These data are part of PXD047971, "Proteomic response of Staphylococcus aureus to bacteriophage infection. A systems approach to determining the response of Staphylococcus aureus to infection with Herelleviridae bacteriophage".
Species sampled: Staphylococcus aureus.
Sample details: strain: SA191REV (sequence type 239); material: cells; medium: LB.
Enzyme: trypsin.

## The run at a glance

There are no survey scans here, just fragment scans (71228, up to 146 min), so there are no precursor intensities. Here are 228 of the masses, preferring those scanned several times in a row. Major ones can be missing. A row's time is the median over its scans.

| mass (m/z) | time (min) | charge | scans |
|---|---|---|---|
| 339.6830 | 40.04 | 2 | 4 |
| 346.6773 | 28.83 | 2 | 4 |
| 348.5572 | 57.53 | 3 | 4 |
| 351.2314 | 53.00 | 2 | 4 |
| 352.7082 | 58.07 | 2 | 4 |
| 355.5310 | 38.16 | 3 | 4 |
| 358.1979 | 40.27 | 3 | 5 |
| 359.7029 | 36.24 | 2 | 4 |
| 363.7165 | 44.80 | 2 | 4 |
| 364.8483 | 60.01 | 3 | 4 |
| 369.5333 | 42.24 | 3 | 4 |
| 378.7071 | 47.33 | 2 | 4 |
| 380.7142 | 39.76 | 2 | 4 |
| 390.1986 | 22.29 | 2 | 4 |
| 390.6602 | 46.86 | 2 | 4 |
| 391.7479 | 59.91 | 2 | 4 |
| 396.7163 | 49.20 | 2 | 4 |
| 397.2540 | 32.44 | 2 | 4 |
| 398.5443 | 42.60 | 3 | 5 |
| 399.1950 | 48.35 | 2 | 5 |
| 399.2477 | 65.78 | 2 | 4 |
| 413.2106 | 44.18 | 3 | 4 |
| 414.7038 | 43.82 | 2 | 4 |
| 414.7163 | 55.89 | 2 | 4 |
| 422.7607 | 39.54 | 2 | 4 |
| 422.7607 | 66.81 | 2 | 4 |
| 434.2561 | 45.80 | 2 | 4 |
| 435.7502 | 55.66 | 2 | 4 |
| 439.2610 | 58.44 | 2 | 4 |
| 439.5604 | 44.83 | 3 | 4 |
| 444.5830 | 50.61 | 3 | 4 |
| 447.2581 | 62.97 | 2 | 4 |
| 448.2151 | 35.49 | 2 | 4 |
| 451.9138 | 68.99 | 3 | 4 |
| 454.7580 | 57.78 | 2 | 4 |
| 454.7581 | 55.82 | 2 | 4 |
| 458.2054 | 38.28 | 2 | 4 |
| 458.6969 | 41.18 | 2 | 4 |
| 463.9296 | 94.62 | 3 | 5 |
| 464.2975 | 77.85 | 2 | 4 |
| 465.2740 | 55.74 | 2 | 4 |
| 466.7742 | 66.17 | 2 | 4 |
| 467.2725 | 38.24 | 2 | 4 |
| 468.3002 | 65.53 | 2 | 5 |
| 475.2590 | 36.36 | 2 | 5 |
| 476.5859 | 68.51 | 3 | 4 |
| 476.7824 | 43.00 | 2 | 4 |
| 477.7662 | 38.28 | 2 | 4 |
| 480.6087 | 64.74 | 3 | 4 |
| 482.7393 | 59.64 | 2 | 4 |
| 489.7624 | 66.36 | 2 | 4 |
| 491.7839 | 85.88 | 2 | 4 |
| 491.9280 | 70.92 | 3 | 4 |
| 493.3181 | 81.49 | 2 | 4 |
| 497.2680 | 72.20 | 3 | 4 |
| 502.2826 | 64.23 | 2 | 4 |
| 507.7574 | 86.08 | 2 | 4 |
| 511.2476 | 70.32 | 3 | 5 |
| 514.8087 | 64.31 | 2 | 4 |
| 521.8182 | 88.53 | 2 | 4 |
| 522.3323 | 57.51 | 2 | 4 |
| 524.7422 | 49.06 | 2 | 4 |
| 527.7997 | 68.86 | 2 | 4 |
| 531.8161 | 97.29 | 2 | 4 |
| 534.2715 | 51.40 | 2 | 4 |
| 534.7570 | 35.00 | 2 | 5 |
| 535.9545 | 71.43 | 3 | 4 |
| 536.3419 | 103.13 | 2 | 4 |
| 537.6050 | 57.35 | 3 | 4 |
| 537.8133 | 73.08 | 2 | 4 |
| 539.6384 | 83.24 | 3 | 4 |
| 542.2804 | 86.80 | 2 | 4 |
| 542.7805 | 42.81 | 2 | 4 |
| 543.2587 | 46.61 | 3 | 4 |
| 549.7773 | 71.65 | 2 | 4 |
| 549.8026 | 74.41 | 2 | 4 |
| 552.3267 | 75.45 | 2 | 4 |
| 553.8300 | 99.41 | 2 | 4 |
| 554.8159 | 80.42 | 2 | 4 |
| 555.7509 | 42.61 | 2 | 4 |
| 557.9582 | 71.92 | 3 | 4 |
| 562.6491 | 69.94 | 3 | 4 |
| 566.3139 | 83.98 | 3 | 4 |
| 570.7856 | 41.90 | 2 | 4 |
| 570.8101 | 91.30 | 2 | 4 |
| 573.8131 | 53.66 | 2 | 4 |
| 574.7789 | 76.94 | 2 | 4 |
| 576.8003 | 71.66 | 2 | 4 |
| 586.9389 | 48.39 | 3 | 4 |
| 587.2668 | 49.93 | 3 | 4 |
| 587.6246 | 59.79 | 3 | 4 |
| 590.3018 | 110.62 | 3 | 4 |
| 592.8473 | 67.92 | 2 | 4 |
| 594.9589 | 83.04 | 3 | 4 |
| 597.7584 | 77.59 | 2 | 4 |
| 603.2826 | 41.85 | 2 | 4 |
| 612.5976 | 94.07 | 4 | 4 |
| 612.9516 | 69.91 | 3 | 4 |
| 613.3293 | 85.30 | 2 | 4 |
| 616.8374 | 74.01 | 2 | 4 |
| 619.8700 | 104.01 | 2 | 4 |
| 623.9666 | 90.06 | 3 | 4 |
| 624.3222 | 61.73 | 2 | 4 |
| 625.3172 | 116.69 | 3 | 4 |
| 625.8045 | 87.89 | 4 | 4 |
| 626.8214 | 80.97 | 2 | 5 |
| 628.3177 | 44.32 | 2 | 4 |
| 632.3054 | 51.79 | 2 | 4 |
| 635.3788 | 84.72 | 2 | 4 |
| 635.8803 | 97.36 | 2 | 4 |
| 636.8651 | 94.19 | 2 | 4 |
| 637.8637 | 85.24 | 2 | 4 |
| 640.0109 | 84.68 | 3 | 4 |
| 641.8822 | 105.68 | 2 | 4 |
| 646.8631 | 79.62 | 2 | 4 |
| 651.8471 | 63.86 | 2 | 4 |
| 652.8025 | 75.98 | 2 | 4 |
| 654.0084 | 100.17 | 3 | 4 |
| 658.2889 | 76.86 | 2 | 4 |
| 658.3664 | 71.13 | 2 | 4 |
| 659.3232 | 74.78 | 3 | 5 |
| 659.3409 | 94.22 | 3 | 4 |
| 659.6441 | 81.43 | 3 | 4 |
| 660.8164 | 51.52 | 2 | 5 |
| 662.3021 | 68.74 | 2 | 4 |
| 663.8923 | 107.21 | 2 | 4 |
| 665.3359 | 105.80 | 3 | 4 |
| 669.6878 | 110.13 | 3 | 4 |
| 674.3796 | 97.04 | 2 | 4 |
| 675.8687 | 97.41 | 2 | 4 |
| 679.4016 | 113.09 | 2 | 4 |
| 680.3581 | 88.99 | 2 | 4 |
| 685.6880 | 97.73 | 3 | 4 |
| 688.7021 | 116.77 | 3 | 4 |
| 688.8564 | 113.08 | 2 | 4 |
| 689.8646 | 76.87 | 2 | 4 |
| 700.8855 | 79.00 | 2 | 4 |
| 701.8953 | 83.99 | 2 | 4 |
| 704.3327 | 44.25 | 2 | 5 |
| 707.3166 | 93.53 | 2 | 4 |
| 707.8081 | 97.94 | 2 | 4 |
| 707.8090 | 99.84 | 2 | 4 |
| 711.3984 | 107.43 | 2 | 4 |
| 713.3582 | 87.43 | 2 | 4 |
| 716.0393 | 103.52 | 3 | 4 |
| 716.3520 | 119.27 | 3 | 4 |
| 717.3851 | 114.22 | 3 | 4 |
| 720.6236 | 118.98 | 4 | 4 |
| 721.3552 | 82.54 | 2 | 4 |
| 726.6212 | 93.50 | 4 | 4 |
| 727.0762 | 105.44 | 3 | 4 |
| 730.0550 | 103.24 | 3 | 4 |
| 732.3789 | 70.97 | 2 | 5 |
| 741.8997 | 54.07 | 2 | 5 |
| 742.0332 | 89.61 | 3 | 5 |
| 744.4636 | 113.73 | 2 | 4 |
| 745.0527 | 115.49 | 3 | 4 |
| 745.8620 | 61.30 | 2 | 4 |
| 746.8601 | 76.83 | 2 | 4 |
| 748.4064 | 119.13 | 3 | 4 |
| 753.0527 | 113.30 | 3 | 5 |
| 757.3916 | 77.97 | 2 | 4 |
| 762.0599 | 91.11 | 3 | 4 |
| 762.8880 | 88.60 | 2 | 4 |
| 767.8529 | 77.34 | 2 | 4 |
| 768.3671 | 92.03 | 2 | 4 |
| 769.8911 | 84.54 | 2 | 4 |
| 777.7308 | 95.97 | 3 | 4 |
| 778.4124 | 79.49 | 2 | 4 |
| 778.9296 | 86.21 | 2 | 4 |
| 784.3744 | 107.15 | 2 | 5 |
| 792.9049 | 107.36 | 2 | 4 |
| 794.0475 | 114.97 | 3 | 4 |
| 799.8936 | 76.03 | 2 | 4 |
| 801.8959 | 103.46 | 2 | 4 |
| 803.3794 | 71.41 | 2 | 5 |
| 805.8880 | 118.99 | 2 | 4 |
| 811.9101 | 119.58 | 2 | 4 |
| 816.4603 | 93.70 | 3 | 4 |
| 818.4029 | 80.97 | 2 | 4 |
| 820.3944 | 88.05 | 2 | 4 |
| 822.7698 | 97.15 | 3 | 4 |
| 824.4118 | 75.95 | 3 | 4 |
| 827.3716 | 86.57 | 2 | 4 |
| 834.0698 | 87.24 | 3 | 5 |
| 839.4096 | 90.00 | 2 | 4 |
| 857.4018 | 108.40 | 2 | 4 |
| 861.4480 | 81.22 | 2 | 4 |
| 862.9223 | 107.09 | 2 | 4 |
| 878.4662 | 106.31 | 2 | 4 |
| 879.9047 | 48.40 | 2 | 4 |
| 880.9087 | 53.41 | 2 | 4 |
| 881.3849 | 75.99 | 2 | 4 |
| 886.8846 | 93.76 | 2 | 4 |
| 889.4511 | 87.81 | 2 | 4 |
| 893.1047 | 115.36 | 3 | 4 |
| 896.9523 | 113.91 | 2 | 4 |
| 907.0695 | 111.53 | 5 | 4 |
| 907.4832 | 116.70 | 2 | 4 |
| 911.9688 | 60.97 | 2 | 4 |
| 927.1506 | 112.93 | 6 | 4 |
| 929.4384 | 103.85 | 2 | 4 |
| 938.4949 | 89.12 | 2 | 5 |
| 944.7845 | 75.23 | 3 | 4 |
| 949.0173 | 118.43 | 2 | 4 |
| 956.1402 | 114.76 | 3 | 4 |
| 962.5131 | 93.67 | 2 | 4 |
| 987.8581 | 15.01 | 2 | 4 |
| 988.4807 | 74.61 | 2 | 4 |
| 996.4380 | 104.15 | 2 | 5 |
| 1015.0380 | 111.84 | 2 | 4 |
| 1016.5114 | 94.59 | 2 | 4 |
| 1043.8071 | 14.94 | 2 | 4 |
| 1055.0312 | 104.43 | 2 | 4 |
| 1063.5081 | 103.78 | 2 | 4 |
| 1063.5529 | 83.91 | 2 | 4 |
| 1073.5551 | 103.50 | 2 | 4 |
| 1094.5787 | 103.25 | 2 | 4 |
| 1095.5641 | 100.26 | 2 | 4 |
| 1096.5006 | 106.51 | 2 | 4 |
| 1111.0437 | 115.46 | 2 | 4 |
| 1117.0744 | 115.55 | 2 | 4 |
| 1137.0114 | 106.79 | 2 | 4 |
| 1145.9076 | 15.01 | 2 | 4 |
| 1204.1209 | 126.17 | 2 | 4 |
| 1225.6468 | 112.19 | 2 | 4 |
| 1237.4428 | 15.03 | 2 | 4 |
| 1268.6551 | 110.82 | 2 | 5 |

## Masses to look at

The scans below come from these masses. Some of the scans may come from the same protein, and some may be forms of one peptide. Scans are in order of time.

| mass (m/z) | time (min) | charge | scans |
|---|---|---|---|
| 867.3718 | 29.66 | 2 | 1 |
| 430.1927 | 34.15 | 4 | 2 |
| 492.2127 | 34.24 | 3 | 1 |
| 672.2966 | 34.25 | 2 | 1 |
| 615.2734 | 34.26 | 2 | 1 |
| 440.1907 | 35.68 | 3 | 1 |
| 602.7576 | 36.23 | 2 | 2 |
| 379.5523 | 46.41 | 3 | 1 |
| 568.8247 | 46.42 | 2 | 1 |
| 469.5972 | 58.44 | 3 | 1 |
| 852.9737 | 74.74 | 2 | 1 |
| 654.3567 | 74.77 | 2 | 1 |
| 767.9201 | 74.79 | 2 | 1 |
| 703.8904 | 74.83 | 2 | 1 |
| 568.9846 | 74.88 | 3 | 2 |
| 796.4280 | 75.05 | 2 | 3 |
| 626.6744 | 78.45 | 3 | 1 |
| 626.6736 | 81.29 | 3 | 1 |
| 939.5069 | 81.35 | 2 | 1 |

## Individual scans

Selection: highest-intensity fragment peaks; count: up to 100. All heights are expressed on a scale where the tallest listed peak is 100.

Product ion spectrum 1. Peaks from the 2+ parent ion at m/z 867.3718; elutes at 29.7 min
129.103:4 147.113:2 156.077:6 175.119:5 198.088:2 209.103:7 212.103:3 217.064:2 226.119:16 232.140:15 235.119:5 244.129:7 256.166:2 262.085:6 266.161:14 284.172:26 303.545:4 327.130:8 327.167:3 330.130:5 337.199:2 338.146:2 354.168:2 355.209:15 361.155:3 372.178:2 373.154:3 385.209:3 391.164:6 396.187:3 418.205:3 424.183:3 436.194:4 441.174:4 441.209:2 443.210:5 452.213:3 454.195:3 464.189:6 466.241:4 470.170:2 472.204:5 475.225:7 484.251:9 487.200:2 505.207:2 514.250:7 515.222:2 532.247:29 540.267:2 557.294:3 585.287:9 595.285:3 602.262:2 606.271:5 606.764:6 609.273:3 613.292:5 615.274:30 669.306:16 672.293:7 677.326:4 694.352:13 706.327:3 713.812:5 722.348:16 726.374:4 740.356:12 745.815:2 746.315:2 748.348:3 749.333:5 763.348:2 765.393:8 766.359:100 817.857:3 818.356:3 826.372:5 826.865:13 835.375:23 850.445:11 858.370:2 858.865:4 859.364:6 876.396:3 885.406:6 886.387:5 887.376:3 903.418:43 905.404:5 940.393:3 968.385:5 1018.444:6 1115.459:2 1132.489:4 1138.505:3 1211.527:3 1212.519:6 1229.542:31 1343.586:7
Peak annotations: y1 +R = 175.119, y2 +G = 232.140, y4 +GE = 418.205, y5 +G = 475.225, y6 +G = 532.247, y7 +H = 669.306, y8 +P = 766.359, y9 +H = 903.418, y9++ = 452.213, y10 +D = 1018.444, y11 +N = 1132.489, y12 +P = 1229.542, y12++ = 615.274, y13 +N = 1343.586, y13++ = 672.293, y14++ +M(+15.99) = 745.815, b3 +GSV = 244.129, b4 +M(+15.99) = 391.164, b5 +N = 505.207, b6 +P = 602.262, b9 +NDH = 968.385, y6-NH3 = 515.222, y8-H2O = 748.348, y8-NH3 = 749.333, y9-H2O = 885.406, y9-NH3 = 886.387, y9-H2O++ = 443.210, y11-NH3 = 1115.459, y12-H2O = 1211.527, y12-NH3 = 1212.519, y12-H2O++ = 606.271, y12-NH3++ = 606.764, y14-CH4SO++ = 713.812, b3-H2O = 226.119, b4-CH4SO = 327.167, b4-H2O = 373.154, b5-CH4SO = 441.209, b5-H2O = 487.200, b11-CH4SO = 1138.505, a9 = 940.393, precursor-CH4SO++ = 835.375, precursor-H2O++ = 858.370, precursor-NH3++ = 858.865, internal NP = 212.103, internal HP = 235.119, internal M(+15.99)N = 262.085, internal PND = 327.130, internal VM(+15.99)N = 361.155, internal HPH = 372.178, internal NPND = 441.174, internal PNDH = 464.189, y14++ M+1 = 746.315, precursor-NH3++ M+1 = 859.364
ID: GSVM(+15.99)NPNDHPHGGGEGR (almost certain)
Protein: Large ribosomal subunit protein uL2 (rplB, P60431)

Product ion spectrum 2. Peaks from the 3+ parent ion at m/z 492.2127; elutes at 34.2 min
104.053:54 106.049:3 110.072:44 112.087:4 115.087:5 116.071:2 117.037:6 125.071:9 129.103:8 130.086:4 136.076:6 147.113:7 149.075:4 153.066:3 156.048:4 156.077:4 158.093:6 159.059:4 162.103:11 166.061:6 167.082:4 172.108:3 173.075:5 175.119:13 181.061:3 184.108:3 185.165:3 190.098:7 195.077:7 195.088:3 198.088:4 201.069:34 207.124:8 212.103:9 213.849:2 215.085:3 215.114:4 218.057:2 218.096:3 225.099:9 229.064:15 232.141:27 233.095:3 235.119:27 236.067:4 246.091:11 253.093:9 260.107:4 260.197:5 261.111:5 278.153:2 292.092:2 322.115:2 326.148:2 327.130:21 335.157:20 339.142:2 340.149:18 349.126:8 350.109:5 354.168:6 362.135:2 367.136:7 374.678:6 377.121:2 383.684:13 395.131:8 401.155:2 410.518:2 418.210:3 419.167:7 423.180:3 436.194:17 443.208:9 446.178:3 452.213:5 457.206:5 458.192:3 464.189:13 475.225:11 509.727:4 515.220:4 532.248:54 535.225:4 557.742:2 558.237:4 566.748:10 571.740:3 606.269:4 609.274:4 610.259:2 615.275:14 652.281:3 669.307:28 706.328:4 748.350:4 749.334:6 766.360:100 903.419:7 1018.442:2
Against scan 1, this peptide measures about 259.11 Da lighter. Shared peaks include that scan's y5, y6, y7, y8, y9, y9++, y10 and y12++. Moved by the same mass: that scan's b5 to 246.091 (b2 here).
Peak annotations: y1 +R = 175.119, y2 +G = 232.141, y5 +GGE = 475.225, y6 +G = 532.248, y7 +H = 669.307, y7++ = 335.157, y8 +P = 766.360, y8++ = 383.684, y9 +H = 903.419, y9++ = 452.213, y10 +D = 1018.442, y10++ = 509.727, y11++ +N = 566.748, y12++ +P = 615.275, y12+++ = 410.518, b2 +MN = 246.091, y1-NH3 = 158.093, y2-NH3 = 215.114, y6-NH3 = 515.220, y7-NH3 = 652.281, y8-H2O = 748.350, y8-NH3 = 749.334, y8-H2O++ = 374.678, y9-H2O++ = 443.208, y11-H2O++ = 557.742, y11-NH3++ = 558.237, y12-H2O++ = 606.269, b2-NH3 = 229.064, a2 = 218.096, internal NP-CO = 184.108, internal HG = 195.088, internal HP-CO = 207.124, internal NP = 212.103, internal DH-CO = 225.099, internal HP = 235.119, internal DH = 253.093, internal NPN = 326.148, internal PND = 327.130, internal NDH = 367.136, internal PNDH = 464.189, internal PHGGGE = 535.225, immonium M = 104.053, immonium H = 110.072, immonium R-NH3 = 112.087
ID: MNPNDHPHGGGEGR (almost certain)
Protein: Large ribosomal subunit protein uL2 (rplB, P60431)

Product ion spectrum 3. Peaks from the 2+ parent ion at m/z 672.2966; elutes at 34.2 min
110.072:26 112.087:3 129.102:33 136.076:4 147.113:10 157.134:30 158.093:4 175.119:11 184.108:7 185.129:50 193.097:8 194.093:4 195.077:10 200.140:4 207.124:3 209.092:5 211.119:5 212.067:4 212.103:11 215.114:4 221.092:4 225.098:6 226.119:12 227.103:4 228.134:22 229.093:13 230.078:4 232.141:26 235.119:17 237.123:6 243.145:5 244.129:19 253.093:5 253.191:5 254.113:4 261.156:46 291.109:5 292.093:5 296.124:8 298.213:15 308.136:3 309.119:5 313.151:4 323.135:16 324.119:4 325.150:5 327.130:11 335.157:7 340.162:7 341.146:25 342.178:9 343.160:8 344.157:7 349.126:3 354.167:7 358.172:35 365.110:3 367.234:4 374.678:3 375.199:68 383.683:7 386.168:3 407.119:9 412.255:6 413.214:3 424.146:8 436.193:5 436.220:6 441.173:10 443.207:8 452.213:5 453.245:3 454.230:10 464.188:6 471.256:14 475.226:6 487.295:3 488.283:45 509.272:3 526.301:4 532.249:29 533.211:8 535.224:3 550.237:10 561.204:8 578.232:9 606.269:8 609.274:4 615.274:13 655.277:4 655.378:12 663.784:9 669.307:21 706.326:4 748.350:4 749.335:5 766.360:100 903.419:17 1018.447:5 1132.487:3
Against scan 2, this peptide measures about 131.04 Da lighter. The peaks in common include that scan's y7, y7++, y8, y8++, y9, y9++, y10 and y12++.
Peak annotations: y1 +R = 175.119, y2 +G = 232.141, y5 +GGE = 475.226, y6 +G = 532.249, y7 +H = 669.307, y7++ = 335.157, y8 +P = 766.360, y8++ = 383.683, y9 +H = 903.419, y9++ = 452.213, y10 +D = 1018.447, y11 +N = 1132.487, y12++ +P = 615.274, b2 +NP = 212.103, b4 +ND = 441.173, b5 +H = 578.232, y1-NH3 = 158.093, y2-NH3 = 215.114, y3-NH3 = 344.157, y8-H2O = 748.350, y8-NH3 = 749.335, y8-H2O++ = 374.678, y9-H2O++ = 443.207, y12-H2O++ = 606.269, b2-H2O = 194.093, b2-NH3 = 195.077, b3-H2O = 308.136, b3-NH3 = 309.119, b4-NH3 = 424.146, b5-NH3 = 561.204, a2 = 184.108, a5 = 550.237, precursor-NH3++ = 663.784, internal PND = 327.130, internal PNDH = 464.188, internal PHGGGE = 535.224, immonium H = 110.072, immonium R-NH3 = 112.087
ID: NPNDHPHGGGEGR (almost certain)
Protein: Large ribosomal subunit protein uL2 (rplB, P60431)

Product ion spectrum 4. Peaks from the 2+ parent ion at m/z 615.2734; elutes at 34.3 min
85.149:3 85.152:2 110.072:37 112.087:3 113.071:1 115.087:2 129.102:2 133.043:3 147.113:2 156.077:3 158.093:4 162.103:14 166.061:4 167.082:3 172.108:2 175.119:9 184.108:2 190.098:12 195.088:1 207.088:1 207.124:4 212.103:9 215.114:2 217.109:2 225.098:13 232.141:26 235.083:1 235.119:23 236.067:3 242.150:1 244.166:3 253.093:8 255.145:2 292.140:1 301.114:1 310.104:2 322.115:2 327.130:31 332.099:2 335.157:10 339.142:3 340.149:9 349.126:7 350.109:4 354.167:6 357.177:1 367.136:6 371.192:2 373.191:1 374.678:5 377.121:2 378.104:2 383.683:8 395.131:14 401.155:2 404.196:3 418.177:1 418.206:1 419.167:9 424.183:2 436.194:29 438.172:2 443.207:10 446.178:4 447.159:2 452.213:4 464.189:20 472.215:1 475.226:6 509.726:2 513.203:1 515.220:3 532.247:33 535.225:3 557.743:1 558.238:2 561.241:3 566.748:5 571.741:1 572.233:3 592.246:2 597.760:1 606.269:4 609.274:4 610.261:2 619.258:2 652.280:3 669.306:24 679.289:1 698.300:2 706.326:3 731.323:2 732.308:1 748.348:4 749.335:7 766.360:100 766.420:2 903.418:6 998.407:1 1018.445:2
Relative to scan 3, the neutral mass is about 114.05 Da lighter. The peaks in common include that scan's y6, y7, y7++, y8, y8++, y9, y9++ and y10. Shifted by that mass: scan 3's b4 to 327.130 (b3 here), b5 to 464.189 (b4 here).
Peak annotations: y1 +R = 175.119, y2 +G = 232.141, y4 +GE = 418.206, y5 +G = 475.226, y6 +G = 532.247, y7 +H = 669.306, y7++ = 335.157, y8 +P = 766.360, y8++ = 383.683, y9 +H = 903.418, y9++ = 452.213, y10 +D = 1018.445, y10++ = 509.726, y11++ +N = 566.748, b2 +PN = 212.103, b3 +D = 327.130, b4 +H = 464.189, b5 +P = 561.241, b6 +H = 698.300, b10 = 998.407, y1-NH3 = 158.093, y2-NH3 = 215.114, y6-NH3 = 515.220, y7-NH3 = 652.280, y8-H2O = 748.348, y8-NH3 = 749.335, y8-H2O++ = 374.678, y9-H2O++ = 443.207, y11-H2O++ = 557.743, y11-NH3++ = 558.238, b3-NH3 = 310.104, b4-H2O = 446.178, b4-NH3 = 447.159, a2 = 184.108, a4 = 436.194, precursor-H2O++ = 606.269, internal HG = 195.088, internal HP-CO = 207.124, internal DH-CO = 225.098, internal HP = 235.119, internal DH = 253.093, internal PHG = 292.140, internal GGGE = 301.114, internal NDH = 367.136, internal PHGGGE = 535.225, immonium H = 110.072, immonium R-NH3 = 112.087
ID: PNDHPHGGGEGR (almost certain)
Protein: Large ribosomal subunit protein uL2 (rplB, P60431)

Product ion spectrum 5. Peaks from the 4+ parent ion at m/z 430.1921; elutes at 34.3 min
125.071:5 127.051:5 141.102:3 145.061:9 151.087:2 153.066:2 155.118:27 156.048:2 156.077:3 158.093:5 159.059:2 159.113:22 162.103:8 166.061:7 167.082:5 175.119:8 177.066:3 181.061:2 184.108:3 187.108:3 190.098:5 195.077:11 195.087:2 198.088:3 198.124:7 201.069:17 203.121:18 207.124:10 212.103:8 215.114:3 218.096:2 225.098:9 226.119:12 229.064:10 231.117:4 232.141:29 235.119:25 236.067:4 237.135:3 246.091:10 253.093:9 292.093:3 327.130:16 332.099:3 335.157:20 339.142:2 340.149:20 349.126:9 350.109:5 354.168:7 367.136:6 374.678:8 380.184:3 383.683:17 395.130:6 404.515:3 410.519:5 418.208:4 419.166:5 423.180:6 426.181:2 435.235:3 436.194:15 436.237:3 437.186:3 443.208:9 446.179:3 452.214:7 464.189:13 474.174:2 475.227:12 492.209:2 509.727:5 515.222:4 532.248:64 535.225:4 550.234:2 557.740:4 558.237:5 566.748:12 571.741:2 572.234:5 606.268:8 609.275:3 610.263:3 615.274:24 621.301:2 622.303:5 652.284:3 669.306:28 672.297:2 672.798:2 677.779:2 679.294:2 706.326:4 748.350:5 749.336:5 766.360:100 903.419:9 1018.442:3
Compared with scan 1, this peptide measures about 15.99 Da lighter. Shared peaks include that scan's y6, y7, y8, y9, y9++, y10, y12++ and y13++.
Peak annotations: y1 +R = 175.119, y2 +G = 232.141, y4 +GE = 418.208, y5 +G = 475.227, y6 +G = 532.248, y7 +H = 669.306, y7++ = 335.157, y8 +P = 766.360, y8++ = 383.683, y9 +H = 903.419, y9++ = 452.214, y10 +D = 1018.442, y10++ = 509.727, y11++ +N = 566.748, y12++ +P = 615.274, y12+++ = 410.519, y13++ +N = 672.297, y14+++ +M = 492.209, b2 +GS = 145.061, b14++ = 679.294, b16+++ +EG = 515.222, y1-NH3 = 158.093, y2-NH3 = 215.114, y7-NH3 = 652.284, y8-H2O = 748.350, y8-NH3 = 749.336, y8-H2O++ = 374.678, y9-H2O++ = 443.208, y11-H2O++ = 557.740, y11-NH3++ = 558.237, y12-H2O++ = 606.268, b2-H2O = 127.051, b3-H2O = 226.119, internal SV-CO = 159.113, internal NP-CO = 184.108, internal SV = 187.108, internal HG = 195.087, internal VM-CO = 203.121, internal HP-CO = 207.124, internal NP = 212.103, internal MN-CO = 218.096, internal DH-CO = 225.098, internal VM = 231.117, internal HP = 235.119, internal MN = 246.091, internal DH = 253.093, internal PND = 327.130, internal NDH = 367.136, internal PNDH = 464.189, internal PHGGGE = 535.225, y13++ M+1 = 672.798
ID: GSVMNPNDHPHGGGEGR (almost certain)
Protein: Large ribosomal subunit protein uL2 (rplB, P60431)

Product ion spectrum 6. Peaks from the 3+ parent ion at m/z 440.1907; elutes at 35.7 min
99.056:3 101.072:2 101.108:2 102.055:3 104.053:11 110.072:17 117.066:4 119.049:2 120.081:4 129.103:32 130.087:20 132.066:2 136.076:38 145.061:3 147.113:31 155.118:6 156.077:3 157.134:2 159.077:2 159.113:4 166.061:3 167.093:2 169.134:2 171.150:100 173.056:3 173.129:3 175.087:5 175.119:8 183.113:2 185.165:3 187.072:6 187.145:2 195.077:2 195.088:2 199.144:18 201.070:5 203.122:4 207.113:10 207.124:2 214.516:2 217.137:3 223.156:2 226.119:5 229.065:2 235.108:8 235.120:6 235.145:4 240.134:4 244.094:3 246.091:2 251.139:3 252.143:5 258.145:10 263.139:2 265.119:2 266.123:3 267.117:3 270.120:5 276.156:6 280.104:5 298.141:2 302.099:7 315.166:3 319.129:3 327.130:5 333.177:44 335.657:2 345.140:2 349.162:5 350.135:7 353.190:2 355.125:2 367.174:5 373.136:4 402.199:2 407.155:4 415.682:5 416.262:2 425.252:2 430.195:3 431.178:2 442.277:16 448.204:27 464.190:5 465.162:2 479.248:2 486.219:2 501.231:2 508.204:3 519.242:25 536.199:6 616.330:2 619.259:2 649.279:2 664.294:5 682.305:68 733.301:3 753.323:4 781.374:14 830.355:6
Against scan 5, this peptide measures about 399.19 Da lighter. The peaks in common include that scan's b2. Moved by the same mass, divided by the ion's charge: that scan's y7 to 270.120 (y3 here), y8 to 367.174 (y4 here), y10 to 619.259 (y6 here), y12++ to 415.682 (y8++ here).
Peak annotations: y3 +HGG = 270.120, y4 +P = 367.174, y6 +DH = 619.259, y7 +N = 733.301, y8 +P = 830.355, y8++ = 415.682, b2 +GS = 145.061, y4-H2O = 349.162, y9-NH3++ = 464.190, b3-H2O = 226.119, b7-H2O = 682.305, a2 = 117.066, immonium M = 104.053, immonium H = 110.072
ID: GSVMNPNDHPHGG (almost certain)
Protein: Large ribosomal subunit protein uL2 (rplB, P60431)

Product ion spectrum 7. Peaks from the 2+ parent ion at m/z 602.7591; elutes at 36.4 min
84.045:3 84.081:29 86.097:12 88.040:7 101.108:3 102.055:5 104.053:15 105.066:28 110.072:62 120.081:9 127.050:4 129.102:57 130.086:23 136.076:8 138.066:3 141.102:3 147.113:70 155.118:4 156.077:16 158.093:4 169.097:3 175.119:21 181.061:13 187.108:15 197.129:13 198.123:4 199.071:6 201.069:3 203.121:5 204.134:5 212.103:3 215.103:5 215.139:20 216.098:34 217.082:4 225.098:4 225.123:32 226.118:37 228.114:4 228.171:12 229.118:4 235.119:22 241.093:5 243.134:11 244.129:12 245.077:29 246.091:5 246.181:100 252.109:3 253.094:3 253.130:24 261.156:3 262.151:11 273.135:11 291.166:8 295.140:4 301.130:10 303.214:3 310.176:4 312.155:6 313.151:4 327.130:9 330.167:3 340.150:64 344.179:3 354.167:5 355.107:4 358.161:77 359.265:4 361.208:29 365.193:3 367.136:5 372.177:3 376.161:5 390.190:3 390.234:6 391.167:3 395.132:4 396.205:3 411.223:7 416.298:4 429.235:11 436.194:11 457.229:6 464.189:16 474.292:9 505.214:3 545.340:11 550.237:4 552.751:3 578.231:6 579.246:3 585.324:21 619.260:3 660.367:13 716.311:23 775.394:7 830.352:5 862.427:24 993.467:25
Compared with scan 6, the neutral mass is about 114.05 Da lighter. Shifted by that mass: scan 6's y3 to 156.077 (y1 here), y4 to 253.130 (y2 here), y6 to 505.214 (y4 here), y7 to 619.260 (y5 here), y8 to 716.311 (y6 here).
Peak annotations: y1 +H = 156.077, y2 +P = 253.130, y3 +H = 390.190, y4 +D = 505.214, y5 +N = 619.260, y6 +P = 716.311, y7 +N = 830.352, b3 +GSV = 244.129, y1-H2O = 138.066, y2-H2O = 235.119, y3-H2O = 372.177, y5-H2O++ = 301.130, b2-H2O = 127.050, b3-H2O = 226.118, immonium D = 88.040, immonium M = 104.053, immonium H = 110.072
ID: GSVMNPNDHPH (highly likely)
Protein: Large ribosomal subunit protein uL2 (rplB, P60431)

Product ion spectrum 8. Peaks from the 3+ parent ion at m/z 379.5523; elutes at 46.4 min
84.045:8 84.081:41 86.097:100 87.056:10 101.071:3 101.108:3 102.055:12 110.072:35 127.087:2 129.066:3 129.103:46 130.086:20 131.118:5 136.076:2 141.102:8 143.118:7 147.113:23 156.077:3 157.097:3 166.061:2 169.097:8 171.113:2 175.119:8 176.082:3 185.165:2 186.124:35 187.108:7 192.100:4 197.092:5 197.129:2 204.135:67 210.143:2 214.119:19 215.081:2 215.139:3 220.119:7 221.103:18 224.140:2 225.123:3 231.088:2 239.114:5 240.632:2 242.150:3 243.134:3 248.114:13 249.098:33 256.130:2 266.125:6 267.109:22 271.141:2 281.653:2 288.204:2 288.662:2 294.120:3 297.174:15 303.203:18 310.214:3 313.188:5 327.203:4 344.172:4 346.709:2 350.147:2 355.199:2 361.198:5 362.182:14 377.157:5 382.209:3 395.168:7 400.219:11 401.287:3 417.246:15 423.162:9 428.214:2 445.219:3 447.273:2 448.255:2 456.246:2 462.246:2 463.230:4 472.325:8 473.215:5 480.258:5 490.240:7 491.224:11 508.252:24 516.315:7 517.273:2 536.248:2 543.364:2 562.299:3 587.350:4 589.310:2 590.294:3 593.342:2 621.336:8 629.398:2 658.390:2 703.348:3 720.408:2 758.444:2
Peak annotations: y1 +K = 147.113, y2 +G = 204.135, y3 +V = 303.203, y4 +N = 417.246, y5 +V = 516.315, y6 +L = 629.398, y7 +E = 758.444, y8++ +H = 448.255, b2 +LQ = 242.150, b4 +HE = 508.252, b5 +L = 621.336, b6 +V = 720.408, y1-H2O = 129.103, y1-NH3 = 130.086, y2-H2O = 186.124, y2-NH3 = 187.108, y4-NH3 = 400.219, b2-H2O = 224.140, b2-NH3 = 225.123, b3-H2O = 361.198, b3-NH3 = 362.182, b4-H2O = 490.240, b4-NH3 = 491.224, a4 = 480.258, a5 = 593.342, internal VG = 157.097, internal VN = 214.119, internal EL-CO = 215.139, internal HE-CO = 239.114, internal EL = 243.134, internal HE-H2O = 249.098, internal QH = 266.125, internal HE = 267.109, internal NVG = 271.141, internal VNV = 313.188, internal LVN = 327.203, internal QHE-H2O = 377.157, internal QHE = 395.168, internal ELVN = 456.246, immonium E-H2O = 84.045, immonium K-NH3 = 84.081, immonium L/I = 86.097, immonium N = 87.056, immonium Q = 101.071, immonium K = 101.108, immonium E = 102.055, immonium H = 110.072
ID: LQHELVNVGK (almost certain)
Protein: Large ribosomal subunit protein uL2 (rplB, P60431)

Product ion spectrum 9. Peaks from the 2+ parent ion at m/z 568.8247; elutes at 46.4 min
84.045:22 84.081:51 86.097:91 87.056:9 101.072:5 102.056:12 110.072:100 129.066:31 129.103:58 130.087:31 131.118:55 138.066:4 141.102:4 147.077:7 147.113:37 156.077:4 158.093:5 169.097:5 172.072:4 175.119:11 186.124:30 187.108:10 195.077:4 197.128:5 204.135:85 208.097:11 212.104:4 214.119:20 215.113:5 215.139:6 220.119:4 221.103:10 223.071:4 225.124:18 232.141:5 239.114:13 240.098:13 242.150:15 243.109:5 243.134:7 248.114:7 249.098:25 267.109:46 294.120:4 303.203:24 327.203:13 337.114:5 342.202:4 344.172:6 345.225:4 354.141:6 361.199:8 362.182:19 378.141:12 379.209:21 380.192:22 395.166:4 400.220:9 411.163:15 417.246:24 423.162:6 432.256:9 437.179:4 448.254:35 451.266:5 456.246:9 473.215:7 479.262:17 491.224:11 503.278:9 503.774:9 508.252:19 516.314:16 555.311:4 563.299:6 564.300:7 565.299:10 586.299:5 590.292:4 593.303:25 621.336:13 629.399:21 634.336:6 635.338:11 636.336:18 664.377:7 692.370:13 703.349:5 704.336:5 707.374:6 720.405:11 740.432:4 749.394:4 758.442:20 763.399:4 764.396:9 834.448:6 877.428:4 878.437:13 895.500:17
The same neutral mass as scan 8, at another charge and at about the same time. Recurring here: that scan's y1, y2, y3, y4, y5, y6, y7 and y8++.
Peak annotations: y1 +K = 147.113, y2 +G = 204.135, y3 +V = 303.203, y4 +N = 417.246, y5 +V = 516.314, y6 +L = 629.399, y7 +E = 758.442, y8 +H = 895.500, y8++ = 448.254, b2 +LQ = 242.150, b3 +H = 379.209, b4 +E = 508.252, b5 +L = 621.336, b6 +V = 720.405, b7 +N = 834.448, y1-H2O = 129.103, y1-NH3 = 130.087, y2-H2O = 186.124, y2-NH3 = 187.108, y4-NH3 = 400.220, y7-H2O = 740.432, y9-H2O++ = 503.278, y9-NH3++ = 503.774, b2-NH3 = 225.124, b3-H2O = 361.199, b3-NH3 = 362.182, b4-NH3 = 491.224, internal VN = 214.119, internal EL-CO = 215.139, internal HE-CO = 239.114, internal EL = 243.134, internal HE-H2O = 249.098, internal HE = 267.109, internal LVN = 327.203, internal ELV = 342.202, internal HEL = 380.192, internal QHE = 395.166, internal ELVN = 456.246, internal HELV = 479.262, immonium E-H2O = 84.045, immonium K-NH3 = 84.081, immonium L/I = 86.097, immonium N = 87.056, immonium Q = 101.072, immonium E = 102.056, immonium H = 110.072
ID: LQHELVNVGK (almost certain)
Protein: Large ribosomal subunit protein uL2 (rplB, P60431)

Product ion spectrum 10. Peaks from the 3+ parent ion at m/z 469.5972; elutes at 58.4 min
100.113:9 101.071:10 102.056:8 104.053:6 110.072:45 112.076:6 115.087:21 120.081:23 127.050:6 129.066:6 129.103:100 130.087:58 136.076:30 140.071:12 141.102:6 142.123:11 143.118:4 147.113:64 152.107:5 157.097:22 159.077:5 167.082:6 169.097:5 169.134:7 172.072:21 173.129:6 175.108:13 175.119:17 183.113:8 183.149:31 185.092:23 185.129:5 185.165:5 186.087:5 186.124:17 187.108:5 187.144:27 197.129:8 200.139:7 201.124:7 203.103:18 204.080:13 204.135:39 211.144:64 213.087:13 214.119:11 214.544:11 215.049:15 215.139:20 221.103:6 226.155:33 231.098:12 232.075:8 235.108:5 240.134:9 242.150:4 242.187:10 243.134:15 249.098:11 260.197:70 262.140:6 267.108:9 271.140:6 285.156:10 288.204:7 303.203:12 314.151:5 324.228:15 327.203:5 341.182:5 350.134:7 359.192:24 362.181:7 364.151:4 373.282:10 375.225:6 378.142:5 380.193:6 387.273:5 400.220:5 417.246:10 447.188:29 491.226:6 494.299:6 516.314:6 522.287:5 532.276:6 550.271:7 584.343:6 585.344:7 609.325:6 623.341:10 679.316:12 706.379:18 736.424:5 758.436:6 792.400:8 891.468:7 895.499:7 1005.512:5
Against scan 8, this peptide measures about 270.13 Da heavier. The peaks in common include that scan's y1, y2, y3, y4, y5 and y7. Moved by the same mass: scan 8's b5 to 891.468 (b8 here).
Peak annotations: y1 +K = 147.113, y2 +G = 204.135, y3 +V = 303.203, y3++ = 152.107, y4 +N = 417.246, y5 +V = 516.314, y7 +EL = 758.436, y8 +H = 895.499, b2 +VG = 157.097, b3 +N = 271.140, b8 = 891.468, y1-NH3 = 130.087, y2-H2O = 186.124, y2-NH3 = 187.108, y4-NH3 = 400.220, a2 = 129.103, internal GNL = 285.156, internal LVN = 327.203, internal HEL-H2O = 362.181, internal HEL = 380.193, immonium Q = 101.071, immonium E = 102.056, immonium H = 110.072
ID: VGNLQHELVNVGK (almost certain)
Protein: Large ribosomal subunit protein uL2 (rplB, P60431)

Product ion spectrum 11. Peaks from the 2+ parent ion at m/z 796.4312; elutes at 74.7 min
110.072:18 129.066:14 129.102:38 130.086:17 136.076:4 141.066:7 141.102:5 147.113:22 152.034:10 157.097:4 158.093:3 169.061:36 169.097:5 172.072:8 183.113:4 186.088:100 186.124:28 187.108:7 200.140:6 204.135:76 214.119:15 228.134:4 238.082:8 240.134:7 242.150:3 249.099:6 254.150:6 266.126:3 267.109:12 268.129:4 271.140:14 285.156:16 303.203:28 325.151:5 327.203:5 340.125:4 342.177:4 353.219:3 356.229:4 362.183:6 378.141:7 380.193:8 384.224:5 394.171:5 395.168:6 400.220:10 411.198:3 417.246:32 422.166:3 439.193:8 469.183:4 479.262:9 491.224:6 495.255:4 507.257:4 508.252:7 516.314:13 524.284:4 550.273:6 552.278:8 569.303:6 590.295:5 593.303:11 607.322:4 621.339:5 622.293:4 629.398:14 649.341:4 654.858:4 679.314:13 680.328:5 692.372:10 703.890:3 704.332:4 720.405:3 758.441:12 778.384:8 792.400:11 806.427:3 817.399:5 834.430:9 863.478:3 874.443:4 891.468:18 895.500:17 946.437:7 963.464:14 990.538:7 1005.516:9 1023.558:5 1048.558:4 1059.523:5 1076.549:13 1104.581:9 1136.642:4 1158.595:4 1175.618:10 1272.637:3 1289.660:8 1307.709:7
Compared with scan 10, this peptide measures about 185.08 Da heavier. Shared peaks include scan 10's y1, y2, y3, y4, y5, y7 and y8. Moved by the same mass: scan 10's b2 to 342.177 (b4 here), b8 to 1076.549 (b10 here).
Peak annotations: y1 +K = 147.113, y2 +G = 204.135, y3 +V = 303.203, y4 +N = 417.246, y5 +V = 516.314, y6 +L = 629.398, y7 +E = 758.441, y8 +H = 895.500, y9 +Q = 1023.558, y10 +L = 1136.642, y12 +GN = 1307.709, y13++ +V = 703.890, b2 +GQ = 186.088, b3 +V = 285.156, b4 +G = 342.177, b6 +NL = 569.303, b9 +QHE = 963.464, b10 +L = 1076.549, b11 +V = 1175.618, b12 +N = 1289.660, y1-H2O = 129.102, y1-NH3 = 130.086, y2-H2O = 186.124, y2-NH3 = 187.108, y4-NH3 = 400.220, b2-NH3 = 169.061, b3-NH3 = 268.129, b4-NH3 = 325.151, b5-NH3 = 439.193, b6-NH3 = 552.278, b8-NH3 = 817.399, b9-NH3 = 946.437, b10-NH3 = 1059.523, b11-NH3 = 1158.595, b12-NH3 = 1272.637, a2 = 158.093, a10 = 1048.558, internal VG = 157.097, internal GN = 172.072, internal QV-CO = 200.140, internal VN = 214.119, internal QV = 228.134, internal LQ = 242.150, internal HE-H2O = 249.099, internal QH = 266.126, internal HE = 267.109, internal VGN = 271.140, internal LVN = 327.203, internal HEL-H2O = 362.183, internal HEL = 380.193, internal VGNL = 384.224, internal QHE = 395.168, internal HELV = 479.262, internal LQHE = 508.252, immonium H = 110.072
ID: GQVGNLQHELVNVGK (almost certain)
Protein: Large ribosomal subunit protein uL2 (rplB, P60431)

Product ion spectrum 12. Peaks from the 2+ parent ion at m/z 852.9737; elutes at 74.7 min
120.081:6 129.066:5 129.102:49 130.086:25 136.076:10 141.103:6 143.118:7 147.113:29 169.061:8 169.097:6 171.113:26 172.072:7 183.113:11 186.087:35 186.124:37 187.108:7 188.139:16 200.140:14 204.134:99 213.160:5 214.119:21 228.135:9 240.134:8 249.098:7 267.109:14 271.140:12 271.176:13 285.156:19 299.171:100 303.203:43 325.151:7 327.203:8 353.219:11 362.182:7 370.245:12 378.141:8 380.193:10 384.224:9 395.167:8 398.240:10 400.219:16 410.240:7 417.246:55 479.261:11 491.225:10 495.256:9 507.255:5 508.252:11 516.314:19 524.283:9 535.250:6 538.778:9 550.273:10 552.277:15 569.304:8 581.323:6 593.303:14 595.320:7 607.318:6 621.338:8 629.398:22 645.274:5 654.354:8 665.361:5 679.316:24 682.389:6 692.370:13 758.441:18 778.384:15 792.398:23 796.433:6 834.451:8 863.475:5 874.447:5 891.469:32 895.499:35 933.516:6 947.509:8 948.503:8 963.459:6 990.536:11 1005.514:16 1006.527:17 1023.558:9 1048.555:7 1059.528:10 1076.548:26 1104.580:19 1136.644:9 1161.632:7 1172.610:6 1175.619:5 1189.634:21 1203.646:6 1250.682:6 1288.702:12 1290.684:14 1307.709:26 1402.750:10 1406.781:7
Relative to scan 11, this peptide measures about 113.09 Da heavier. Recurring here: that scan's y4, y5, y6, y7, y8, y9, y10 and y12. Shifted by that mass: scan 11's b2 to 299.171 (b3 here), b3 to 398.240 (b4 here), b6 to 682.389 (b7 here), b9 to 1076.548 (b10 here), b10 to 1189.634 (b11 here).
Peak annotations: y1 +K = 147.113, y2 +G = 204.134, y3 +V = 303.203, y4 +N = 417.246, y5 +V = 516.314, y6 +L = 629.398, y7 +E = 758.441, y8 +H = 895.499, y9 +Q = 1023.558, y10 +L = 1136.644, y11 +N = 1250.682, y12 +G = 1307.709, y12++ = 654.354, y13 +V = 1406.781, y15++ +GQ = 796.433, b2 +IG = 171.113, b3 +Q = 299.171, b4 +V = 398.240, b6 +GN = 569.304, b7 +L = 682.389, b9 +QH = 947.509, b10 +E = 1076.548, b10++ = 538.778, b11 +L = 1189.634, b11++ = 595.320, b12 +V = 1288.702, b13 +N = 1402.750, y1-H2O = 129.102, y1-NH3 = 130.086, y2-H2O = 186.124, y2-NH3 = 187.108, y4-NH3 = 400.219, y9-NH3 = 1006.527, y12-NH3 = 1290.684, b6-NH3 = 552.277, b7-NH3 = 665.361, b10-NH3 = 1059.528, b11-NH3 = 1172.610, a2 = 143.118, a3 = 271.176, a4 = 370.245, a10 = 1048.555, a11 = 1161.632, internal GN = 172.072, internal GQ = 186.087, internal QV-CO = 200.140, internal LV = 213.160, internal VN = 214.119, internal QV = 228.135, internal HE-H2O = 249.098, internal HE = 267.109, internal VGN = 271.140, internal GQV = 285.156, internal LVN = 327.203, internal HEL-H2O = 362.182, internal HEL = 380.193, internal VGNL = 384.224, internal QHE = 395.167, internal HELV = 479.261, internal LQHE = 508.252
ID: IGQVGNLQHELVNVGK (almost certain)
Protein: Large ribosomal subunit protein uL2 (rplB, P60431)

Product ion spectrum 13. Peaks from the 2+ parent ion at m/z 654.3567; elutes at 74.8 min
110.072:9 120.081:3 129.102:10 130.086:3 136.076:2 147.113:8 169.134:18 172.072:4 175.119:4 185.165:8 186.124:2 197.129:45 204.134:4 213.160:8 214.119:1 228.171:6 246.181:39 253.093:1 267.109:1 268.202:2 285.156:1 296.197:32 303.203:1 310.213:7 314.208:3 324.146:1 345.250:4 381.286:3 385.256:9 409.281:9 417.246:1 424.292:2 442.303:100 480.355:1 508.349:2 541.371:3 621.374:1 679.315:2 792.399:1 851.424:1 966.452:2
Against scan 10, the neutral mass is about 99.07 Da lighter. The peaks in common include that scan's y1, y2, y3 and y4. Moved by the same mass: that scan's b3 to 172.072 (b2 here), b8 to 792.399 (b7 here).
Peak annotations: y1 +K = 147.113, y2 +G = 204.134, y3 +V = 303.203, y4 +N = 417.246, b2 +GN = 172.072, b3 +L = 285.156, b6 +QHE = 679.315, b7 +L = 792.399, y1-H2O = 129.102, y1-NH3 = 130.086, y2-H2O = 186.124, immonium H = 110.072
ID: GNLQHELVNVGK (highly likely)
Protein: Large ribosomal subunit protein uL2 (rplB, P60431)

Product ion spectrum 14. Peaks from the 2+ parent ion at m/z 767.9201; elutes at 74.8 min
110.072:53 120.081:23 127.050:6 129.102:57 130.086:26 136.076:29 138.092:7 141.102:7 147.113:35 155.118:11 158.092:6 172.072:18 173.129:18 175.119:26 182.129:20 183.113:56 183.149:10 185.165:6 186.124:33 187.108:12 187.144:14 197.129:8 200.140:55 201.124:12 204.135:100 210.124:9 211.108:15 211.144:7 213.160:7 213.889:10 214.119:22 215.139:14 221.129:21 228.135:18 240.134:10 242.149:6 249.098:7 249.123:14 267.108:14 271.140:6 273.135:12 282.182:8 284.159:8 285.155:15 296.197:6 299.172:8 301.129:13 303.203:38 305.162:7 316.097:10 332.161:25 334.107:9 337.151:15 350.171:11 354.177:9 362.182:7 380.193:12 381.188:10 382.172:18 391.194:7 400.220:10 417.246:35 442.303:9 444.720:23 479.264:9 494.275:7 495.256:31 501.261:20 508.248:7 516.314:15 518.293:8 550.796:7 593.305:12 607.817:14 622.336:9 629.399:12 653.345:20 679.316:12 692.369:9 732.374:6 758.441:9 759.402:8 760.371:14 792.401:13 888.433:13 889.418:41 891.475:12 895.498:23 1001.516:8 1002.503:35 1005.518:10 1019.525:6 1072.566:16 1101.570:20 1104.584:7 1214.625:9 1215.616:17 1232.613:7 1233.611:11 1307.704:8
Compared with scan 11, this peptide measures about 57.02 Da lighter. The peaks in common include scan 11's y2, y3, y4, y5, y6, y7, y8 and y12. Moved by the same mass: scan 11's b3 to 228.135 (b2 here), b4 to 285.155 (b3 here), b10 to 1019.525 (b9 here).
Peak annotations: y1 +K = 147.113, y2 +G = 204.135, y3 +V = 303.203, y4 +N = 417.246, y5 +V = 516.314, y6 +L = 629.399, y7 +E = 758.441, y8 +H = 895.498, y12 = 1307.704, b2 +QV = 228.135, b3 +G = 285.155, b9 = 1019.525, y1-H2O = 129.102, y1-NH3 = 130.086, y2-H2O = 186.124, y2-NH3 = 187.108, y4-NH3 = 400.220, b2-H2O = 210.124, b2-NH3 = 211.108, b4-H2O = 381.188, b4-NH3 = 382.172, b5-H2O = 494.275, b5-NH3 = 495.256, b6-H2O = 622.336, b7-NH3 = 760.371, b8-H2O = 888.433, b8-NH3 = 889.418, b8-H2O++ = 444.720, b9-H2O = 1001.516, b9-NH3 = 1002.503, b9-H2O++ = 501.261, b10-NH3 = 1101.570, b10-H2O++ = 550.796, b11-H2O = 1214.625, b11-NH3 = 1215.616, b11-H2O++ = 607.817, a2 = 200.140, precursor-NH3++ = 759.402, internal GN = 172.072, internal LV-CO = 185.165, internal LV = 213.160, internal VN = 214.119, internal LQ = 242.149, internal HE-H2O = 249.098, internal HE = 267.108, internal VGN = 271.140, internal HEL-H2O = 362.182, internal HEL = 380.193, internal HELV = 479.264, internal LQHE = 508.248, immonium H = 110.072
ID: QVGNLQHELVNVGK (almost certain)
Protein: Large ribosomal subunit protein uL2 (rplB, P60431)

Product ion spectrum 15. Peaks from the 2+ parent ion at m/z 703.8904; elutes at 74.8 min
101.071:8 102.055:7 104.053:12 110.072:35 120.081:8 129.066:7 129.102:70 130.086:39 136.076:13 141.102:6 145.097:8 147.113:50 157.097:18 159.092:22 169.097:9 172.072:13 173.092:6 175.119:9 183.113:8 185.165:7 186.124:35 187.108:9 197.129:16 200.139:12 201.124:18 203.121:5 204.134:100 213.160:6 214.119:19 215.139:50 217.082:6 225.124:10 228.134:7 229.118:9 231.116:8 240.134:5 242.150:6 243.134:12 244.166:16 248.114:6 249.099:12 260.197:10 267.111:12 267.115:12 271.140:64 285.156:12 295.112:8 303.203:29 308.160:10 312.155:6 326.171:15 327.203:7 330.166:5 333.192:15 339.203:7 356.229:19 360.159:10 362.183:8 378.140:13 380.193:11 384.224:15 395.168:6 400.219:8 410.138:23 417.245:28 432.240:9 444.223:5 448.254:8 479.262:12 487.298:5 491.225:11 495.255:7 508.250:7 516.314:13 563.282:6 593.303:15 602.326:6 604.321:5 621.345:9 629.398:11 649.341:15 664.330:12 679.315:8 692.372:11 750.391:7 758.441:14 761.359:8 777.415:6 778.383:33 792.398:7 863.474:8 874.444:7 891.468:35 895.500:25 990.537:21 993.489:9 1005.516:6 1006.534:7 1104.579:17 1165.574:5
Same neutral mass as scan 10, in a different charge state, but 16 min later. The peaks in common include that scan's b8, y1, y2, y3, y4, y5, y7 and y8.
Peak annotations: y1 +K = 147.113, y2 +G = 204.134, y3 +V = 303.203, y4 +N = 417.245, y5 +V = 516.314, y6 +L = 629.398, y7 +E = 758.441, y8 +H = 895.500, y8++ = 448.254, b2 +VG = 157.097, b3 +N = 271.140, b4 +L = 384.224, b6 +QH = 649.341, b7 +E = 778.383, b8 +L = 891.468, b9 +V = 990.537, b10 +N = 1104.579, b11++ +V = 602.326, y1-NH3 = 130.086, y2-H2O = 186.124, y2-NH3 = 187.108, y4-NH3 = 400.219, y9-NH3 = 1006.534, b5-NH3 = 495.255, b7-NH3 = 761.359, b8-NH3 = 874.444, a2 = 129.102, a4 = 356.229, a6 = 621.345, a7 = 750.391, a8 = 863.474, internal GN = 172.072, internal LV-CO = 185.165, internal NL-CO = 200.139, internal LV = 213.160, internal VN = 214.119, internal EL-CO = 215.139, internal EL-H2O = 225.124, internal NL = 228.134, internal LQ = 242.150, internal EL = 243.134, internal HE-H2O = 249.099, internal HE = 267.111, internal GNL = 285.156, internal LVN = 327.203, internal HEL-H2O = 362.183, internal HEL = 380.193, internal QHE = 395.168, internal HELV = 479.262, internal LQHE = 508.250, immonium Q = 101.071, immonium E = 102.055, immonium H = 110.072
ID: VGNLQHELVNVGK (almost certain)
Protein: Large ribosomal subunit protein uL2 (rplB, P60431)

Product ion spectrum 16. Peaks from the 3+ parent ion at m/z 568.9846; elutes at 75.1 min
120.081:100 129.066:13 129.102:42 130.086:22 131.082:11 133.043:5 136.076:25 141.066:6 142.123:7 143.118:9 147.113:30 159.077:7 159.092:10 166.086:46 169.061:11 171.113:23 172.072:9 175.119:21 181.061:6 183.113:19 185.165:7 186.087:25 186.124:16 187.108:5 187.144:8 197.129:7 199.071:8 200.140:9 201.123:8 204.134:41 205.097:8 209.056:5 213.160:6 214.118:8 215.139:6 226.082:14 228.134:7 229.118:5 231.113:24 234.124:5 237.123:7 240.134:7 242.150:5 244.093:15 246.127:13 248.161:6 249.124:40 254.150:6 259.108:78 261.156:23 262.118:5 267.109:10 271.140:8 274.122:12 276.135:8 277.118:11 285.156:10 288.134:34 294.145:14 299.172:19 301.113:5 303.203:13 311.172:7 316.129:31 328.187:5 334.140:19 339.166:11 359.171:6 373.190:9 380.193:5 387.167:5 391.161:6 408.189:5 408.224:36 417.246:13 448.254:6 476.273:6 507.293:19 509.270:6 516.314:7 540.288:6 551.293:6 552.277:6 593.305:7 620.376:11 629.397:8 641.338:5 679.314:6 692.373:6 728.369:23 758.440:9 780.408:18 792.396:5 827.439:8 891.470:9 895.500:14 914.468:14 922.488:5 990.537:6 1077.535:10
The same neutral mass as scan 12, in a different charge state and at about the same time. Recurring here: scan 12's y1, y2, y3, y4, y5, y6, y7 and y8.
Peak annotations: y1 +K = 147.113, y2 +G = 204.134, y3 +V = 303.203, y4 +N = 417.246, y5 +V = 516.314, y6 +L = 629.397, y7 +E = 758.440, y8 +H = 895.500, y8++ = 448.254, b2 +IG = 171.113, b3 +Q = 299.172, y1-H2O = 129.102, y1-NH3 = 130.086, y2-H2O = 186.124, y2-NH3 = 187.108, b6-H2O = 551.293, b6-NH3 = 552.277, a2 = 143.118
ID: IGQVGNLQHELVNVGK (almost certain)
Protein: Large ribosomal subunit protein uL2 (rplB, P60431)

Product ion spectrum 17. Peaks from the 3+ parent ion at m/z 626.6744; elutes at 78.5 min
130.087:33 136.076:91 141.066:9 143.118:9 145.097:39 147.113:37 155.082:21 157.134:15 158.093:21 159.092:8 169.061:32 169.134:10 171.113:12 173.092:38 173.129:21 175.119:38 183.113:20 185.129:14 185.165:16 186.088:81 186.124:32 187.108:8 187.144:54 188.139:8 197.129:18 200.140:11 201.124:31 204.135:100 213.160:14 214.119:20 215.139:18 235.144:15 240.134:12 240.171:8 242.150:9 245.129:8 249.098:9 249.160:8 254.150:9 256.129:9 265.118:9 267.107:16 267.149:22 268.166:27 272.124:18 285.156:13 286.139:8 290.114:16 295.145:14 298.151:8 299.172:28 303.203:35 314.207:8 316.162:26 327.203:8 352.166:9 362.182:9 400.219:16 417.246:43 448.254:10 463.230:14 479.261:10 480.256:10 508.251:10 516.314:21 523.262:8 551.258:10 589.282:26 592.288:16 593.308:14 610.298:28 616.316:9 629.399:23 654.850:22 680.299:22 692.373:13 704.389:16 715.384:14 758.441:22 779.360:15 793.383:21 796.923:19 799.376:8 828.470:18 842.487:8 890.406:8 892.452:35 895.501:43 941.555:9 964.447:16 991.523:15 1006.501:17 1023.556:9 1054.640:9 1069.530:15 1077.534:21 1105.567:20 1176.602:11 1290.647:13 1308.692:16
Compared with scan 12, this peptide measures about 173.07 Da heavier. Recurring here: scan 12's y2, y3, y4, y5, y6, y7, y8 and y9.
Peak annotations: y1 +K = 147.113, y2 +G = 204.135, y3 +V = 303.203, y4 +N = 417.246, y5 +V = 516.314, y6 +L = 629.399, y7 +E = 758.441, y8 +H = 895.501, y8++ = 448.254, y9 +Q = 1023.556, y12 +GN(+0.98)L = 1308.692, y12++ = 654.850, y13++ +V = 704.389, y15++ +GQ = 796.923, b2 +AT = 173.092, y1-NH3 = 130.087, y2-H2O = 186.124, y2-NH3 = 187.108, y4-NH3 = 400.219, b2-H2O = 155.082, b3-H2O = 268.166, a2 = 145.097, internal VGN(+0.98) = 272.124, internal GQV = 285.156, internal GN(+0.98)L = 286.139, internal IGQ = 299.172, internal LVN = 327.203, internal HELV = 479.261, internal LQHE = 508.251
ID: ATIGQVGN(+0.98)LQHELVNVGK (highly likely)
Protein: Large ribosomal subunit protein uL2 (rplB, P60431)

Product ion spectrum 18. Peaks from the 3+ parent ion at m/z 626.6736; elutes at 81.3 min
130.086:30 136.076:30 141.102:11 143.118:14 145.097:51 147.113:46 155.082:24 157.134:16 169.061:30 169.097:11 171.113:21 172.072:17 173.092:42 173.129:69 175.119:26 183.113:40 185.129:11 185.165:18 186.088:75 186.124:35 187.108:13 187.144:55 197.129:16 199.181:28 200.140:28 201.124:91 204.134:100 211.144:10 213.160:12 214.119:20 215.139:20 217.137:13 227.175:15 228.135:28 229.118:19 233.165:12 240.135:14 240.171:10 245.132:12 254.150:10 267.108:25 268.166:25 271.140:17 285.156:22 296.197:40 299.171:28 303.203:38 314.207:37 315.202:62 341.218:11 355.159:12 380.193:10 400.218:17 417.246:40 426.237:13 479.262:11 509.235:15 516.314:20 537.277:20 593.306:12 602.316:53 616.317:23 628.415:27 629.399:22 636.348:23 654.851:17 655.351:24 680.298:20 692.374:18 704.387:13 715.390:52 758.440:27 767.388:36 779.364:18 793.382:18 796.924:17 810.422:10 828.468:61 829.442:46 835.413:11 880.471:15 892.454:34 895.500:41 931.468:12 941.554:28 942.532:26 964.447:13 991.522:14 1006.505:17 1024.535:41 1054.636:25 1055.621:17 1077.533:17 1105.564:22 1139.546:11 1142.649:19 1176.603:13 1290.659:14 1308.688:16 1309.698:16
Same precursor as scan 17, but 3 min later. A modification may sit on another residue here, which would move the fragments between the two sites. The peaks in common include scan 17's y5, y6, y7, y8, y12, y12++, y13++ and y15++.
Peak annotations: y1 +K = 147.113, y2 +G = 204.134, y3 +V = 303.203, y4 +N = 417.246, y5 +V = 516.314, y6 +L = 629.399, y6++ = 315.202, y7 +E = 758.440, y8 +H = 895.500, y9 +Q(+0.98) = 1024.535, y12 +GNL = 1308.688, y12++ = 654.851, y13++ +V = 704.387, y15++ +GQ = 796.924, b2 +AT = 173.092, y1-NH3 = 130.086, y2-H2O = 186.124, y2-NH3 = 187.108, y4-NH3 = 400.218, b2-H2O = 155.082, b3-H2O = 268.166, a2 = 145.097, internal VGN = 271.140, internal GQV = 285.156, internal IGQ = 299.171, internal LQ(+0.98)H = 380.193, internal HELV = 479.262, internal LQ(+0.98)HE = 509.235, y12++ M+1 = 655.351, y12 M+1 = 1309.698
ID: ATIGQVGNLQ(+0.98)HELVNVGK (more likely than not) or ATIGQVGN(+0.98)LQHELVNVGK (less likely)
Protein: Large ribosomal subunit protein uL2 (rplB, P60431)

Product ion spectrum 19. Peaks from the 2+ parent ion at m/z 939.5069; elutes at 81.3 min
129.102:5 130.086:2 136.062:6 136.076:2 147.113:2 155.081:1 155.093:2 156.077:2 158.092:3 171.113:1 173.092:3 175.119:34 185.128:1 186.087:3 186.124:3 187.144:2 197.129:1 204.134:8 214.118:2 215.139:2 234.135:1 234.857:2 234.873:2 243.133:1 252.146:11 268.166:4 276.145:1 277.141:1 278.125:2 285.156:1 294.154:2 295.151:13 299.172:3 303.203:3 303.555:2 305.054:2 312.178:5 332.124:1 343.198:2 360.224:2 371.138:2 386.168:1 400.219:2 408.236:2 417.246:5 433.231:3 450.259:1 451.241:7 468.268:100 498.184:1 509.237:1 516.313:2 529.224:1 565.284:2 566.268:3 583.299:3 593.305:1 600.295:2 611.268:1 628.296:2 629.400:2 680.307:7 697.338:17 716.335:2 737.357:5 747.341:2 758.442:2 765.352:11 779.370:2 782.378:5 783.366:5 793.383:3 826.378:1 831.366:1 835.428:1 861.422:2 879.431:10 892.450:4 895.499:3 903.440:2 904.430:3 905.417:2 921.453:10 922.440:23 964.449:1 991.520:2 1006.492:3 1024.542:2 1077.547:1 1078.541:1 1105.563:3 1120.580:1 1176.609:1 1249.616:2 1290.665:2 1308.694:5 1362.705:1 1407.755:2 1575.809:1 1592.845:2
Same neutral mass as scan 17, at another charge, but 3 min later. A modification may sit on another residue here, which would move the fragments between the two sites. Shared peaks include scan 17's y2, y3, y4, y5, y6, y7, y8 and y12.
Peak annotations: y1 +K = 147.113, y2 +G = 204.134, y3 +V = 303.203, y4 +N = 417.246, y5 +V = 516.313, y6 +L = 629.400, y7 +E = 758.442, y8 +H = 895.499, y9 +Q(+0.98) = 1024.542, y12 +GNL = 1308.694, y13 +V = 1407.755, y15 +GQ = 1592.845, b2 +AT = 173.092, b4 +IG = 343.198, b11 = 1120.580, b12 +E = 1249.616, b13 +L = 1362.705, b15 +VN = 1575.809, y1-H2O = 129.102, y1-NH3 = 130.086, y2-H2O = 186.124, y4-NH3 = 400.219, b2-H2O = 155.081, b3-H2O = 268.166
ID: ATIGQVGNLQ(+0.98)HELVNVGK (more likely than not) or ATIGQVGN(+0.98)LQHELVNVGK (less likely)
Protein: Large ribosomal subunit protein uL2 (rplB, P60431)

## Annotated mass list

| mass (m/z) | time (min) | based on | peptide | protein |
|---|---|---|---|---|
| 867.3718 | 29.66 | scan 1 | GSVM(+15.99)NPNDHPHGGGEGR | rplB |
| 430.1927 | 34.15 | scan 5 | GSVMNPNDHPHGGGEGR | rplB |
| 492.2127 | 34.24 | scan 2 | MNPNDHPHGGGEGR | rplB |
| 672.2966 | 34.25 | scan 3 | NPNDHPHGGGEGR | rplB |
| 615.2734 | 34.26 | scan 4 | PNDHPHGGGEGR | rplB |
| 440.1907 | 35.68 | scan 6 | GSVMNPNDHPHGG | rplB |
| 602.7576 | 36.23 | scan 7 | GSVMNPNDHPH | rplB |
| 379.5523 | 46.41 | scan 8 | LQHELVNVGK | rplB |
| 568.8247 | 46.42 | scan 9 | LQHELVNVGK | rplB |
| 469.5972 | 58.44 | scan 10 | VGNLQHELVNVGK | rplB |
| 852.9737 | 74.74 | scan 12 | IGQVGNLQHELVNVGK | rplB |
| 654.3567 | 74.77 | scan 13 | GNLQHELVNVGK | rplB |
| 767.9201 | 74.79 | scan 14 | QVGNLQHELVNVGK | rplB |
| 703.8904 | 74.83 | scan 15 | VGNLQHELVNVGK | rplB |
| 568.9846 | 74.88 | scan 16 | IGQVGNLQHELVNVGK | rplB |
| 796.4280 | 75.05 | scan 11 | GQVGNLQHELVNVGK | rplB |
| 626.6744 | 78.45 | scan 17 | ATIGQVGN(+0.98)LQHELVNVGK | rplB |
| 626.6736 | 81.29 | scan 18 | ATIGQVGNLQ(+0.98)HELVNVGK (site uncertain) | rplB |
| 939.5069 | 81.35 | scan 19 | ATIGQVGNLQ(+0.98)HELVNVGK (site uncertain) | rplB |

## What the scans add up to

- Scans 1, 2, 3, 4, 5, 6, 7, 8, 9, 10, 11, 12, 13, 14, 15, 16, 17, 18 and 19: 13 peptides of Large ribosomal subunit protein uL2 (rplB, P60431). These scans cover residues 190-207 and 222-238 of its 277 residues.